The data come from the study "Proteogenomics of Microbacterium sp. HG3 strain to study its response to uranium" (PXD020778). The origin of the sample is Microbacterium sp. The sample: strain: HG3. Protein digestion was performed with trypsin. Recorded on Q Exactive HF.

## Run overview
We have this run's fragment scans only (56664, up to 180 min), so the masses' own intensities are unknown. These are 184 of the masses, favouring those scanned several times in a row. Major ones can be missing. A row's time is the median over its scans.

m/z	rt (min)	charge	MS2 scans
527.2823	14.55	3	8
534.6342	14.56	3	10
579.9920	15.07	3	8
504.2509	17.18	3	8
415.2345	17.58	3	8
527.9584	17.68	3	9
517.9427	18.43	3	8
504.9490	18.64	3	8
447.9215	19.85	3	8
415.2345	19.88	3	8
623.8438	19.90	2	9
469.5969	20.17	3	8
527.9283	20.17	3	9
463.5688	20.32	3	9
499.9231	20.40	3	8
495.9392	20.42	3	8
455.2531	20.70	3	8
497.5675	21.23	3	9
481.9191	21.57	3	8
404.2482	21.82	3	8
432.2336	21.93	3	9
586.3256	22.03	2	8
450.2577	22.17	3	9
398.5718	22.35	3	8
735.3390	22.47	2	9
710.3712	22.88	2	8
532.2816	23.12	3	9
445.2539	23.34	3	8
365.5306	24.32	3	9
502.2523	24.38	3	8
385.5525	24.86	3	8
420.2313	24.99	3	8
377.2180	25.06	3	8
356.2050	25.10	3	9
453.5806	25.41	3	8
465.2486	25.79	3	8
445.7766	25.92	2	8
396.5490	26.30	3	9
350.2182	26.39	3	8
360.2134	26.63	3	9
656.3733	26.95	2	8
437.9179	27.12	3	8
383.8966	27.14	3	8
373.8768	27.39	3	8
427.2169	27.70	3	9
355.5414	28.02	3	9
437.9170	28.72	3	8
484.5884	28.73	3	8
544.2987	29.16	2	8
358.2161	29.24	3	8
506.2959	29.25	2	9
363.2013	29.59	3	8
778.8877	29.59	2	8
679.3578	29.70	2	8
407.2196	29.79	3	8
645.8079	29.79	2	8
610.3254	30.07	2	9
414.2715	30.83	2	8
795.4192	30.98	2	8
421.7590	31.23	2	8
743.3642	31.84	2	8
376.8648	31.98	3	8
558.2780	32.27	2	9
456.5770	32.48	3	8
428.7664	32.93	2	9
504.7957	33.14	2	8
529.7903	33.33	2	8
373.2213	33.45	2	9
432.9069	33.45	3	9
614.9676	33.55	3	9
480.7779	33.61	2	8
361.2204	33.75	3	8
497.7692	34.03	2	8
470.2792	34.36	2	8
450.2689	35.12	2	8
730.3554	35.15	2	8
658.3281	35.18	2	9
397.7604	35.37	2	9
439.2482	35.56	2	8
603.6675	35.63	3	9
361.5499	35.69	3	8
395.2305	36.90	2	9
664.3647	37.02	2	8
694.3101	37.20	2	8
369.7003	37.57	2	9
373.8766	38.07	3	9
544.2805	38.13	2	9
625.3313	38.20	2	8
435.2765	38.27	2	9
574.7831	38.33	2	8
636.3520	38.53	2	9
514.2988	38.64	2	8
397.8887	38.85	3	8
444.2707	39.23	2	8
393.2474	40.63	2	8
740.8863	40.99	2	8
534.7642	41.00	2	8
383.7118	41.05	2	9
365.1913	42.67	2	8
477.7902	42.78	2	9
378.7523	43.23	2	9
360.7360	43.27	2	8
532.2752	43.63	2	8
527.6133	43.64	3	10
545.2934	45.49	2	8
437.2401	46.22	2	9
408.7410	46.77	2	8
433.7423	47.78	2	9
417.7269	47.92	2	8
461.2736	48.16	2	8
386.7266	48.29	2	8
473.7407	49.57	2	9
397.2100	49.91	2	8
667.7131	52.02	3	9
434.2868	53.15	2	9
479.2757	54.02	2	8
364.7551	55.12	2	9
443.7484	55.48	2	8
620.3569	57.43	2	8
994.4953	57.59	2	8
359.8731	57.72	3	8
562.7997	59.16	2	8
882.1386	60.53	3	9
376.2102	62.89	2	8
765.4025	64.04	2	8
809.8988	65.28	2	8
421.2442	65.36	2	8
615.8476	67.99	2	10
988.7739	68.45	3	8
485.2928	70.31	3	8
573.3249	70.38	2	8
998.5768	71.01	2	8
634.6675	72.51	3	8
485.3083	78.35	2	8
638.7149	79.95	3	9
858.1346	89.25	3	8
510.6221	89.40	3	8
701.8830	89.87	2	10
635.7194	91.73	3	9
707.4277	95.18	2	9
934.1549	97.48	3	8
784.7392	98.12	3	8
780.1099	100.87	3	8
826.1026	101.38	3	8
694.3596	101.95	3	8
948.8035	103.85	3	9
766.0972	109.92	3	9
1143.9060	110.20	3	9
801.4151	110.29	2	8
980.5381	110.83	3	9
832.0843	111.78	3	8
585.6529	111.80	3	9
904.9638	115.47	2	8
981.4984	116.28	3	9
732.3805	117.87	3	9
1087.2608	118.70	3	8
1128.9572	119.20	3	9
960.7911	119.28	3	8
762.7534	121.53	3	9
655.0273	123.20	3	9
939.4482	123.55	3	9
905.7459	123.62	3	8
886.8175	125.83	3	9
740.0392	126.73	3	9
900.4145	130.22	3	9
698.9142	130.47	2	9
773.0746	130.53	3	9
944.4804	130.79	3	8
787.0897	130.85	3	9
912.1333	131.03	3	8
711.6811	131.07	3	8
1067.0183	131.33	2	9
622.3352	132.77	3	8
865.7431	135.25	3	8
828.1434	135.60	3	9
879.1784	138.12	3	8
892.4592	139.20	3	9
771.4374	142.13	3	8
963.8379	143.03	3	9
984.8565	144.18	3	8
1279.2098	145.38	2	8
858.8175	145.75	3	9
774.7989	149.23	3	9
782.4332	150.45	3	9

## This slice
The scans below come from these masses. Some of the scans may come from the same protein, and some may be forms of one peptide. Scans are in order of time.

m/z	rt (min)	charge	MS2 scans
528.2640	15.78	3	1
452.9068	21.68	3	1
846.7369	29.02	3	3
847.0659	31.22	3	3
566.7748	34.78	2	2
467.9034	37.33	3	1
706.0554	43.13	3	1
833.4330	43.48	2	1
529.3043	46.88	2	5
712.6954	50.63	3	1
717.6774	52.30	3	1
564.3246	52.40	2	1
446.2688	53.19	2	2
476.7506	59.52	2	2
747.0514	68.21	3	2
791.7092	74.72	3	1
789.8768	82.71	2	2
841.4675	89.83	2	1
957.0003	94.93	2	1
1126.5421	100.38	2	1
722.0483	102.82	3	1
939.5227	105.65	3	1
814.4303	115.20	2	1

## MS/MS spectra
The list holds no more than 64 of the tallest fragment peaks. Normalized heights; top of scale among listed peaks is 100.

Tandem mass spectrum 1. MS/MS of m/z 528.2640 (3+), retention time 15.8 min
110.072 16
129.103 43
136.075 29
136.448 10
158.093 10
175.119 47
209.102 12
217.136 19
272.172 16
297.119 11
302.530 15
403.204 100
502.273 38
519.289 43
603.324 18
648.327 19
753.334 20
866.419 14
Explained peaks: imm(H) = 110.07, y1-NH3 = 158.09, y1 = 175.12, internal-AH = 209.10, a2 = 217.14, y4 = 403.20, y5 = 502.27, y6 = 603.32, b7 = 753.33, b8 = 866.42
Ranking: {"MLAHNGEINTVGGNR": 0.90}

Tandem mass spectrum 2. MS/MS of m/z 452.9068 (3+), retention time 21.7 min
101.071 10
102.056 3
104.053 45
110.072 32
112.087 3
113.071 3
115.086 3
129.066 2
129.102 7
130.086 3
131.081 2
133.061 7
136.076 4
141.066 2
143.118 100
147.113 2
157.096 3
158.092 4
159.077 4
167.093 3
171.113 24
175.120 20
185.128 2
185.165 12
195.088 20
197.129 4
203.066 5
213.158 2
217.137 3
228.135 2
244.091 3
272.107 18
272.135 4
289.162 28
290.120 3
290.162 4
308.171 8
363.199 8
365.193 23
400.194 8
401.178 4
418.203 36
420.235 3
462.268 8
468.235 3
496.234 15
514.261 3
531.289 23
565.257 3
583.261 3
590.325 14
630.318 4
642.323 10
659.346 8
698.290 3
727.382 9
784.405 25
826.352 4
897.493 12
Explained peaks: imm(Q) = 101.07, imm(M) = 104.05, imm(H) = 110.07, imm(R-NH3) = 112.09, internal-VG-CO = 129.10, internal-GT-CO = 131.08, internal-GT-H2O = 141.07, a2 = 143.12, internal-VG = 157.10, y1-NH3 = 158.09, internal-GT = 159.08, b2 = 171.11, y1 = 175.12, b3 = 228.14, internal-GTM-H2O = 272.11, internal-GTM = 290.12, y3 = 363.20, y4 = 462.27, y5 = 590.33, y6 = 727.38, y7 = 784.41, y8 = 897.49
Ranking: {"AVGTMLGHQVTSR": 0.99}
Probably mixed in: HGLGMSDQIENR (3+), giving b2 = 195.09, y2 = 289.16, b3 = 308.17, b4 = 365.19, y3 = 418.20, b5 = 496.23, y4 = 531.29, y5 = 659.35, b7 = 698.29, b8 = 826.35

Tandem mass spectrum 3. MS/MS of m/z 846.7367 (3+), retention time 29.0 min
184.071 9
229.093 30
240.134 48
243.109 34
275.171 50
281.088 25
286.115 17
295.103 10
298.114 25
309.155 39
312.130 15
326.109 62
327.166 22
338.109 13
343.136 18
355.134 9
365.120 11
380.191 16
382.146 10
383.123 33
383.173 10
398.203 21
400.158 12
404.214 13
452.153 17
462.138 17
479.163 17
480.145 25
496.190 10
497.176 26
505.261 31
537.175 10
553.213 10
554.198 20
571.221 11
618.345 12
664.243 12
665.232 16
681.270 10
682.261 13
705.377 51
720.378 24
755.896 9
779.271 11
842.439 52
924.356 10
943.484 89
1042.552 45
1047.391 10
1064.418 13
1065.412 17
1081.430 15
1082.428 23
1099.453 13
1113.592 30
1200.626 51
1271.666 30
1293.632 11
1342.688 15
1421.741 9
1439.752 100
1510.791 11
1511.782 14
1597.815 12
Explained peaks: b4 = 229.09, internal-APA = 240.13, internal-QN = 243.11, y3 = 275.17, internal-NGN = 286.12, b5-NH3 = 326.11, internal-SAPA = 327.17, b5 = 343.14, b6-H2O = 382.15, internal-PAASA = 398.20, b6 = 400.16, y4 = 404.21, b7-H2O = 496.19, b7-NH3 = 497.18, y5 = 505.26, b8-H2O = 553.21, b8-NH3 = 554.20, b8 = 571.22, y6 = 618.35, b9-H2O = 681.27, b9-NH3 = 682.26, y7 = 705.38, y15++ = 720.38, y16++ = 755.90, y8 = 842.44, b11-NH3 = 924.36, y9 = 943.48, y10 = 1042.55, b13-H2O = 1081.43, b13-NH3 = 1082.43, b13 = 1099.45, y11 = 1113.59, y12 = 1200.63, y13 = 1271.67, y14 = 1342.69, y15-H2O = 1421.74, y15 = 1439.75, y16 = 1510.79, y16 isotope = 1511.78, y17 = 1597.82
Ranking: {"GGGGNGNGQNQSAPAASAVTHSITEGAK": 0.99}

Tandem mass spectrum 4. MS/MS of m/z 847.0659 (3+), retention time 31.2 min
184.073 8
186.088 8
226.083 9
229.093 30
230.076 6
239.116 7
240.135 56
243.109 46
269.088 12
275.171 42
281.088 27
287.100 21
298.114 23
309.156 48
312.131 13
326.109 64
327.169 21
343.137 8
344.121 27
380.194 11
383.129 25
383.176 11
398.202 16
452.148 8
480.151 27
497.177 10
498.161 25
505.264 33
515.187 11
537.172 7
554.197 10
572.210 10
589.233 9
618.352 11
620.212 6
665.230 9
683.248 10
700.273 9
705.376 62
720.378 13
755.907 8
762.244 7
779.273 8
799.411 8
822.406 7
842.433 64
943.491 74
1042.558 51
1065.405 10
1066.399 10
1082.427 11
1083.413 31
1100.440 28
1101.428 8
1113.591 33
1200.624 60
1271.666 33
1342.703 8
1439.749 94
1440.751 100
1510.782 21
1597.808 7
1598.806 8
Relative to scan 3, the neutral mass is about 0.99 Da heavier. Shared peaks include that scan's y12, y13, y14, y15, y15++, y16, y16++ and y17. Shifted by that mass: scan 3's b5 to 344.12, b8 to 572.21, b13 to 1100.44.
Explained peaks: internal-GQ = 186.09, b4 = 229.09, internal-GGN[+0.9840] = 230.08, internal-TH = 239.12, internal-APA = 240.14, internal-QN = 243.11, y3 = 275.17, internal-N[+0.9840]GN = 287.10, b5-H2O = 326.11, internal-SAPA = 327.17, b5 = 344.12, b6-H2O = 383.13, internal-PAASA = 398.20, b7-H2O = 497.18, b7-NH3 = 498.16, y5 = 505.26, b7 = 515.19, b8-H2O = 554.20, b8 = 572.21, y6 = 618.35, b9-NH3 = 683.25, b9 = 700.27, y7 = 705.38, y15++ = 720.38, y16++ = 755.91, y17++ = 799.41, y8 = 842.43, y9 = 943.49, y10 = 1042.56, b13-H2O = 1082.43, b13-NH3 = 1083.41, b13 = 1100.44, y11 = 1113.59, y12 = 1200.62, y13 = 1271.67, y14 = 1342.70, y15 = 1439.75, y15 isotope = 1440.75, y16 = 1510.78, y17 = 1597.81, y17 isotope = 1598.81
Ranking: {"GGGGN[+0.9840]GNGQNQSAPAASAVTHSITEGAK": 0.65, "GGGGNGN[+0.9840]GQNQSAPAASAVTHSITEGAK": 0.35}
Same sequence; the site is what is uncertain.

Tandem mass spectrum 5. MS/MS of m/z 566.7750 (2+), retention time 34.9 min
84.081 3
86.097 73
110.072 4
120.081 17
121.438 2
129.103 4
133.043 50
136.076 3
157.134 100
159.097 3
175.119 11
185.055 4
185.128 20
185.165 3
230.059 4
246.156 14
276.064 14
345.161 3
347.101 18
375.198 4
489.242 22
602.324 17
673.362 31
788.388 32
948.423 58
Explained peaks: imm(L/I) = 86.10, imm(C(cam)) = 133.04, a2 = 157.13, y1 = 175.12, b2 = 185.13, y2 = 246.16, internal-C[+57.0215]D = 276.06, b3 = 345.16, internal-C[+57.0215]DA = 347.10, y3 = 375.20, y4 = 489.24, y5 = 602.32, y6 = 673.36, y7 = 788.39, y8 = 948.42
Ranking: {"AIC[+57.0215]DALNEAR": 0.99}

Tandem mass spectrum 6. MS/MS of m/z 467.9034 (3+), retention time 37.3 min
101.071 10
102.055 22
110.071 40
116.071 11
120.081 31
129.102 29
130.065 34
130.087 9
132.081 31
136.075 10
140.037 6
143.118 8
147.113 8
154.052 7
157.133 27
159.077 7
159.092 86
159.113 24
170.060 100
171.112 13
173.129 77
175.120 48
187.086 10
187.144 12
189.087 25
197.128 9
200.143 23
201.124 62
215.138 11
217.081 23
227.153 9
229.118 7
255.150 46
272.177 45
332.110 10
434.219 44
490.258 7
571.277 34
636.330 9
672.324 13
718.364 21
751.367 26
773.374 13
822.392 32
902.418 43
Explained peaks: imm(E) = 102.06, imm(H) = 110.07, imm(W) = 159.09, y1 = 175.12, a2 = 272.18, y4 = 434.22, y5 = 571.28, y6 = 672.32, y7 = 773.37, y8 = 902.42
Ranking: {"WLTVETTHGAMR": 0.99}

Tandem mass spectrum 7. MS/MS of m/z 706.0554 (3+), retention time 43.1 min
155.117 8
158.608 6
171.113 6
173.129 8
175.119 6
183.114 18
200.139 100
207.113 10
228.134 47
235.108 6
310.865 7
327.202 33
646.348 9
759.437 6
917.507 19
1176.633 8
Explained peaks: b2 = 171.11, y1 = 175.12, a3 = 200.14, b3 = 228.13, b4 = 327.20, y8 = 917.51
Ranking: {"VAGVKMSLLNADSEIAVRSR": 0.90}

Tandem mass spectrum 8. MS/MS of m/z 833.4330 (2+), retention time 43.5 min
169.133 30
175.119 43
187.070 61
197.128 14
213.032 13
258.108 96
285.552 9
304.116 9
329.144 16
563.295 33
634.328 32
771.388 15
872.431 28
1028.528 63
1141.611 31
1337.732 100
Explained peaks: internal-PV-CO = 169.13, y1 = 175.12, b2 = 187.07, internal-PV = 197.13, b3 = 258.11, b4 = 329.14, y4 = 563.30, y5 = 634.33, y6 = 771.39, y7 = 872.43, y9 = 1028.53, y10 = 1141.61, y12 = 1337.73
Ranking: {"DAAAPVLGVTHAPYQR": 0.90}

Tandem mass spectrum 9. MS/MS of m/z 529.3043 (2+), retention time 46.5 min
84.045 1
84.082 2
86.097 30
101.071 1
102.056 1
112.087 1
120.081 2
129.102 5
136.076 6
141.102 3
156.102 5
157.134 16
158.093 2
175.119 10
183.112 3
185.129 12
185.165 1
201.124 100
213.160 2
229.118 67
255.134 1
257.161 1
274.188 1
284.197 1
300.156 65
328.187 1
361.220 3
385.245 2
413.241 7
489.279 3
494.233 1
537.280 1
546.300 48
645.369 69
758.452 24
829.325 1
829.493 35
Explained peaks: imm(Q-NH3) = 84.05, imm(L/I) = 86.10, imm(Q) = 101.07, imm(R-NH3) = 112.09, internal-IA-CO = 157.13, y1-NH3 = 158.09, y1 = 175.12, internal-IA = 185.13, internal-IV-CO = 185.17, a2 = 201.12, internal-IV = 213.16, b2 = 229.12, y2-NH3 = 257.16, y2 = 274.19, internal-AIV = 284.20, b3 = 300.16, y3 = 361.22, a4 = 385.25, b4 = 413.24, y4 = 489.28, y5 = 546.30, y6 = 645.37, y7 = 758.45, y8 = 829.49
Ranking: {"DIAIVGQSVR": 0.99}

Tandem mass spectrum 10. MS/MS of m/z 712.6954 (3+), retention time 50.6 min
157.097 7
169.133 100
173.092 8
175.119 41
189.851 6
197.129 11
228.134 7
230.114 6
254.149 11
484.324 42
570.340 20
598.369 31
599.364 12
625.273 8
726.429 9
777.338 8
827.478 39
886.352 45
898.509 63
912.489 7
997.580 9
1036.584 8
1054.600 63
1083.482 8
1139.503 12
Explained peaks: internal-VG = 157.10, internal-PV-CO = 169.13, internal-AT = 173.09, y1 = 175.12, internal-PV = 197.13, internal-GVA = 228.13, internal-TQ = 230.11, internal-PVG = 254.15, y4 = 484.32, y5 = 598.37, b5 = 625.27, y6 = 726.43, y7 = 827.48, b7 = 886.35, y8 = 898.51, y9 = 997.58, y10-H2O = 1036.58, y10 = 1054.60, b10 = 1139.50
Ranking: {"VC[+57.0215]HLDTC[+57.0215]PVGVATQNPVLR": 0.99}

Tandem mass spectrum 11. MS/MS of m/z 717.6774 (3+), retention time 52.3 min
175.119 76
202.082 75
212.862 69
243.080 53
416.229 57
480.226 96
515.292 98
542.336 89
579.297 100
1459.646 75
Explained peaks: y1 = 175.12, b2-H2O = 243.08, y4 = 480.23, y5-CH4SO = 515.29, y5 = 579.30, b14 = 1459.65
Ranking: {"[+42.0106]-SMLNRPASGTDTGEIVASM[+15.9949]R": 0.60}

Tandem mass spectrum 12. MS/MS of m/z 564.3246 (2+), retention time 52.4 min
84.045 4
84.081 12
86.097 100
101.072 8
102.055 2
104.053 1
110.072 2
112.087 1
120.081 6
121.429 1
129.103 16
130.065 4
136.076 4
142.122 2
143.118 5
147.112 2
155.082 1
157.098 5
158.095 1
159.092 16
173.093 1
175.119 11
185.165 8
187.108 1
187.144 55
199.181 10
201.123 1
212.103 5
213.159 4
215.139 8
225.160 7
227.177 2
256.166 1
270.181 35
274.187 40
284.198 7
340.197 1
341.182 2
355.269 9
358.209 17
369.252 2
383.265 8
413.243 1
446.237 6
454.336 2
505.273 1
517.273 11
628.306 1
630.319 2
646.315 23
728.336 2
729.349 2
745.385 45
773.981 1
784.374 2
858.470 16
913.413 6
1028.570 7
Explained peaks: imm(E-H2O) = 84.05, imm(L/I) = 86.10, imm(E) = 102.06, imm(R-NH3) = 112.09, a2 = 129.10, b2 = 157.10, y1-NH3 = 158.10, y1 = 175.12, internal-IV-CO = 185.17, internal-LI-CO = 199.18, internal-IV = 213.16, internal-LI = 227.18, b3 = 270.18, y2 = 274.19, internal-GLI = 284.20, a4 = 355.27, b4 = 383.27, y4 = 446.24, y5 = 517.27, y6-H2O = 628.31, y6 = 646.32, y7 = 745.39, y8 = 858.47, y10 = 1028.57
Ranking: {"VGLIVEAGDVR": 0.99}

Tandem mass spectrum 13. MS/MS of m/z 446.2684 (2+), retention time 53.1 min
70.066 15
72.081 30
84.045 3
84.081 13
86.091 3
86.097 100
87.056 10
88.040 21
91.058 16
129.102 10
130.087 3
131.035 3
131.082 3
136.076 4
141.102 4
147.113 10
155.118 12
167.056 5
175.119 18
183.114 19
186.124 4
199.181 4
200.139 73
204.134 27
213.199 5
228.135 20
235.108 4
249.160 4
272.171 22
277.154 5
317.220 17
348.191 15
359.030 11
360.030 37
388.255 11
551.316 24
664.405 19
Explained peaks: imm(K-NH3) = 84.08, imm(L/I) = 86.10, a1 = 87.06, y1-H2O = 129.10, y1-NH3 = 130.09, imm(Y) = 136.08, y1 = 147.11, y2-H2O = 186.12, a2 = 200.14, y2 = 204.13, b2 = 228.14, internal-YA = 235.11, internal-IY-CO = 249.16, internal-IY = 277.15, y3 = 317.22, internal-IYA = 348.19, y4 = 388.26, y5 = 551.32, y6 = 664.41
Ranking: {"NLIYALGK": 0.99}

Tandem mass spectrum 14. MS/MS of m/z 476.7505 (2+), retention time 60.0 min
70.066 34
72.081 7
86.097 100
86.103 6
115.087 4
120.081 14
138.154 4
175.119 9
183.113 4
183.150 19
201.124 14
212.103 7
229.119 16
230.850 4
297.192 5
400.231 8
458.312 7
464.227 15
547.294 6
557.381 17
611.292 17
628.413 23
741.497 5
Explained peaks: imm(L/I) = 86.10, imm(F) = 120.08, y1 = 175.12, a2 = 201.12, b2 = 229.12, y4-CH4SO = 400.23, y4 = 464.23, y5-CH4SO = 547.29, y5 = 611.29
Ranking: {"LDLFAM[+15.9949]AR": 0.99}
Probably mixed in: GGPIAVGLLR (2+), giving b3 = 212.10, y4 = 458.31, y5 = 557.38, y6 = 628.41, y7 = 741.50

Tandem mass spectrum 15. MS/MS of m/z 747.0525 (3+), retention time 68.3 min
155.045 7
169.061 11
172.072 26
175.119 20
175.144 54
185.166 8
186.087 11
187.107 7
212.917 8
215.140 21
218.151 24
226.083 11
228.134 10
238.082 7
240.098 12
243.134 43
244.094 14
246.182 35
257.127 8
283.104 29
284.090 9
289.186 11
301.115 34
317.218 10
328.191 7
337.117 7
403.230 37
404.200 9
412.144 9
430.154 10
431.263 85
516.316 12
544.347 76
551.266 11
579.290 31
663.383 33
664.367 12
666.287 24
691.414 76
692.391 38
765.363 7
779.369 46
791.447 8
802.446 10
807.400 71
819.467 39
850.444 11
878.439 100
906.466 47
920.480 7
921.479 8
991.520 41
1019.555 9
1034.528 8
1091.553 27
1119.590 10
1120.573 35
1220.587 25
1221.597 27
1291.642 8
Explained peaks: y1 = 175.12, b2 = 228.13, y3 = 403.23, y14++ = 807.40, y8 = 878.44, b9 = 991.52, y10 = 1119.59, b10 = 1120.57
Ranking: {"LNALTLAMYEQLGEAFAEVR": 0.90}

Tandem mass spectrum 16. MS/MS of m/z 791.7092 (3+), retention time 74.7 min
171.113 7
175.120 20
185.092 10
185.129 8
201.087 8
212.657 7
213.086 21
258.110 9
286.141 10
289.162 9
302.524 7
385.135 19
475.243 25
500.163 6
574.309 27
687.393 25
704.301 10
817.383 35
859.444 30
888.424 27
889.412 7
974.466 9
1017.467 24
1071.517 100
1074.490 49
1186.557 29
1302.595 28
Explained peaks: internal-GI = 171.11, y1 = 175.12, internal-DP-CO = 185.09, internal-AL = 185.13, internal-EA = 201.09, internal-DP = 213.09, internal-AEG = 258.11, internal-GID = 286.14, y2 = 289.16, internal-DPDG = 385.14, y3 = 475.24, y4 = 574.31, y5 = 687.39, b6 = 704.30, b7 = 817.38, y7 = 859.44, b8 = 888.42, y8 = 974.47, b9 = 1017.47, y9 = 1071.52, b10 = 1074.49, y10 = 1186.56, b12 = 1302.60
Ranking: {"SMREEALAEGIDPDGDIVWNR": 0.99}

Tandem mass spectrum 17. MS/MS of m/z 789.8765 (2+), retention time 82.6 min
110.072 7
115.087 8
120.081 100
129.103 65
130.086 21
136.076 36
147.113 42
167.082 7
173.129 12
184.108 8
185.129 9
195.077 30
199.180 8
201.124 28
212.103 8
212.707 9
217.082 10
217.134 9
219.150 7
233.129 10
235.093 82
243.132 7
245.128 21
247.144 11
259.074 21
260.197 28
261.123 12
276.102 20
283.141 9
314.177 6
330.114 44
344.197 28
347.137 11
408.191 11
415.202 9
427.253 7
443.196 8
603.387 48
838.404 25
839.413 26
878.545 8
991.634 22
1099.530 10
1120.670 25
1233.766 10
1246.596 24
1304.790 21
Explained peaks: no assignments
Ranking: not identified

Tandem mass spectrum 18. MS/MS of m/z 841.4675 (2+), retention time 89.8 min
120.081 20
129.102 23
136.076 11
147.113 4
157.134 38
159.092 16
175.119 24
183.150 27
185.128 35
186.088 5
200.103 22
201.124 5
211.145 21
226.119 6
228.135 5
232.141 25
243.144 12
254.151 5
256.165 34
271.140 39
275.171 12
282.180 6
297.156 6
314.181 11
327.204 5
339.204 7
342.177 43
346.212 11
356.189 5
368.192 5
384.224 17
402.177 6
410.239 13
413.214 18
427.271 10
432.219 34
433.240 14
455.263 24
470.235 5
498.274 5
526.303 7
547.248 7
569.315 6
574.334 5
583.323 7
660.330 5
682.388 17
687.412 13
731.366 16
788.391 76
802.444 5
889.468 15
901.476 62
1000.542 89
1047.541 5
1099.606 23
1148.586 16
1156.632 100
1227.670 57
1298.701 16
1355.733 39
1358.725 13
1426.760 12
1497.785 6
Explained peaks: a2 = 157.13, y1 = 175.12, b2 = 185.13, internal-AAG = 200.10, internal-AGV = 228.14, y2 = 232.14, b3 = 256.17, internal-AAGA = 271.14, b4 = 327.20, b5 = 384.22, y4 = 432.22, b6 = 455.26, b7 = 526.30, y5 = 547.25, b8 = 583.32, y6 = 660.33, b9 = 682.39, y7 = 731.37, y8 = 788.39, y9 = 901.48, y10 = 1000.54, y11 = 1099.61, y12 = 1156.63, y13 = 1227.67, y14 = 1298.70, y15 = 1355.73, y16 = 1426.76, y17 = 1497.79
Ranking: {"AIAAGAAGVVIGALDAEGR": 0.99}

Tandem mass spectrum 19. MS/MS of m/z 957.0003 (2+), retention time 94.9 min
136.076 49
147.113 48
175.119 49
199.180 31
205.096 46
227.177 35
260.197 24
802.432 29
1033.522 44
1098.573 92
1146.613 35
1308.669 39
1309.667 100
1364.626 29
Explained peaks: imm(Y) = 136.08, y1 = 147.11, b2 = 205.10, y2 = 260.20, y7 = 802.43, y11 = 1308.67
Ranking: {"FGVTSLYLTEADDIQIK": 0.90}

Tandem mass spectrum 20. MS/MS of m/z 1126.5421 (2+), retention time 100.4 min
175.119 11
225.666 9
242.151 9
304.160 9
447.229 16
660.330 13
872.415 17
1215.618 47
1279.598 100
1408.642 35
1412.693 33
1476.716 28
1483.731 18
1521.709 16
Explained peaks: y1 = 175.12, internal-LQ = 242.15, y2 = 304.16, y5 = 660.33, y7 = 872.42, y10 = 1279.60, y11 = 1408.64, y12 = 1521.71
Ranking: {"GMVTTLQLEPFYPDLQDER": 0.90}

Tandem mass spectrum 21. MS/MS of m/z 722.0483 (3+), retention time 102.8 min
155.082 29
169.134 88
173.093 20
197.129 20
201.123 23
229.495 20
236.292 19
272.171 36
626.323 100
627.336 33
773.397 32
Explained peaks: internal-GP = 155.08, internal-PV-CO = 169.13, a2 = 173.09, internal-PV = 197.13, y2 = 272.17, y6 = 626.32, y7 = 773.40
Ranking: {"AEGLDLTPVLEGPVFPAGEPR": 0.60}

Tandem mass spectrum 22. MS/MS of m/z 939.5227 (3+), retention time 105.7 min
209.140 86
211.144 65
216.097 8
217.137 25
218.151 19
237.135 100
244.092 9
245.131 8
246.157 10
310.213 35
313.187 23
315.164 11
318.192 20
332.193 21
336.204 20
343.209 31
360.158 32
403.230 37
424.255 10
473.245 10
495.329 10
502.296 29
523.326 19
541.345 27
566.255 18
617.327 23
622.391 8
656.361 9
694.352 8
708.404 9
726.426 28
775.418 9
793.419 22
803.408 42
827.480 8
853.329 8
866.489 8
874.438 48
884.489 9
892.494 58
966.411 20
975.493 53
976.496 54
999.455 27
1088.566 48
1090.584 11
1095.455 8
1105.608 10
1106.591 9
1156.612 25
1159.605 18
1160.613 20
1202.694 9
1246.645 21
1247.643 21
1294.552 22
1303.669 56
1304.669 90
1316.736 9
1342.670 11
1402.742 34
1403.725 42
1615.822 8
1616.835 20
Explained peaks: a2 = 209.14, internal-PI = 211.14, internal-GSA = 216.10, y2 = 218.15, b2 = 237.14, internal-VPI = 310.21, internal-VGGV = 313.19, y3-NH3 = 315.16, b3-H2O = 318.19, y3 = 332.19, b3 = 336.20, y4 = 403.23, internal-PIVGG = 424.26, y5 = 502.30, internal-PIVGGV = 523.33, b5 = 566.26, y6 = 617.33, b6 = 694.35, b7-H2O = 775.42, b7 = 793.42, y7 = 803.41, y8 = 874.44, b8 = 892.49, y9 = 975.49, y9 isotope = 976.50, y10 = 1088.57, y11 = 1159.61, y11 isotope = 1160.61, y12 = 1246.65, y12 isotope = 1247.64, y13 = 1303.67, y13 isotope = 1304.67, y14 = 1402.74, y17 = 1615.82
Ranking: {"HVVDDKVVPIVGGVVGSALTAWDVANAK": 0.90}

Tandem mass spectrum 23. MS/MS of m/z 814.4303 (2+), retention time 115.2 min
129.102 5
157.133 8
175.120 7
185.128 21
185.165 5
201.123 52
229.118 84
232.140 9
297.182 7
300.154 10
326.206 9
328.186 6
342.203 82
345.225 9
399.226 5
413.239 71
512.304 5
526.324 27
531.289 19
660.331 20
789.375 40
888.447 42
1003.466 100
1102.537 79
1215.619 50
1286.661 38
Explained peaks: internal-LA-CO = 157.13, y1 = 175.12, internal-LA = 185.13, a2 = 201.12, b2 = 229.12, y2 = 232.14, internal-GEL = 300.15, internal-LVD = 328.19, b3 = 342.20, y3 = 345.23, internal-ALVD = 399.23, b4 = 413.24, b5 = 526.32, y5 = 531.29, y6 = 660.33, y7 = 789.38, y8 = 888.45, y9 = 1003.47, y10 = 1102.54, y11 = 1215.62, y12 = 1286.66
Ranking: {"DLLALVDVEEGELGR": 0.99}

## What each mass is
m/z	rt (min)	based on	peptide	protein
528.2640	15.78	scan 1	MLAHNGEINTVGGNR	Glutamate synthase (A0A4Y4B5C8)
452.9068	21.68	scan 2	AVGTMLGHQVTSR	Glutamate synthase (A0A4Y4B5C8)
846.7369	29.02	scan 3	GGGGNGNGQNQSAPAASAVTHSITEGAK	-
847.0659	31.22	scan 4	GGGGN[+0.9840]GNGQNQSAPAASAVTHSITEGAK (site uncertain)	-
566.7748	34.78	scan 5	AIC[+57.0215]DALNEAR	-
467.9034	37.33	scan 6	WLTVETTHGAMR	-
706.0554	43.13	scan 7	VAGVKMSLLNADSEIAVRSR	-
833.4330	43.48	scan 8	DAAAPVLGVTHAPYQR	-
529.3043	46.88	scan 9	DIAIVGQSVR	General stress protein 17M-like domain-containing protein (A0AAJ5SK05)
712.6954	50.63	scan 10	VC[+57.0215]HLDTC[+57.0215]PVGVATQNPVLR	Glutamate synthase (A0A4Y4B5C8)
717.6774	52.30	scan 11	[+42.0106]-SMLNRPASGTDTGEIVASM[+15.9949]R (uncertain)	General stress protein 17M-like domain-containing protein (A0AAJ5SK05), if the peptide is right
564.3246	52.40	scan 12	VGLIVEAGDVR	Glutamate synthase (A0A4Y4B5C8)
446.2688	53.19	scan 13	NLIYALGK	Glutamate synthase (A0A4Y4B5C8)
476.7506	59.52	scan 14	LDLFAM[+15.9949]AR	cutC
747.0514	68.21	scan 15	LNALTLAMYEQLGEAFAEVR	-
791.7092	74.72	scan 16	SMREEALAEGIDPDGDIVWNR	Glutamate synthase (A0A4Y4B5C8)
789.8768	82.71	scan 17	not assigned	-
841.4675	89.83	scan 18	AIAAGAAGVVIGALDAEGR	cutC
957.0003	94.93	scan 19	FGVTSLYLTEADDIQIK	Glutamate synthase (A0A4Y4B5C8)
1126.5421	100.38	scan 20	GMVTTLQLEPFYPDLQDER	Glutamate synthase (A0A4Y4B5C8)
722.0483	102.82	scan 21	AEGLDLTPVLEGPVFPAGEPR (uncertain)	Glutamate synthase (A0A4Y4B5C8), if the peptide is right
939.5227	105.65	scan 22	HVVDDKVVPIVGGVVGSALTAWDVANAK	-
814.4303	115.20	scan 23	DLLALVDVEEGELGR	-

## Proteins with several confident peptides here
- Scans 1, 2, 10, 12, 13, 16, 19 and 20: 8 peptides of Glutamate synthase (MLI01_18760, A0A4Y4B5C8, Microbacterium maritypicum). These scans cover residues 206-224, 252-266, 664-674, 719-726, 943-959, 1135-1153, 1271-1283 and 1498-1518 of its 1525 residues. Scan 21 may belong here too.
- Scans 14 and 18: 2 peptides of PF03932 family protein CutC (cutC, A0AAJ5VAC6, Microbacterium maritypicum). These scans cover residues 88-114 of its 245 residues.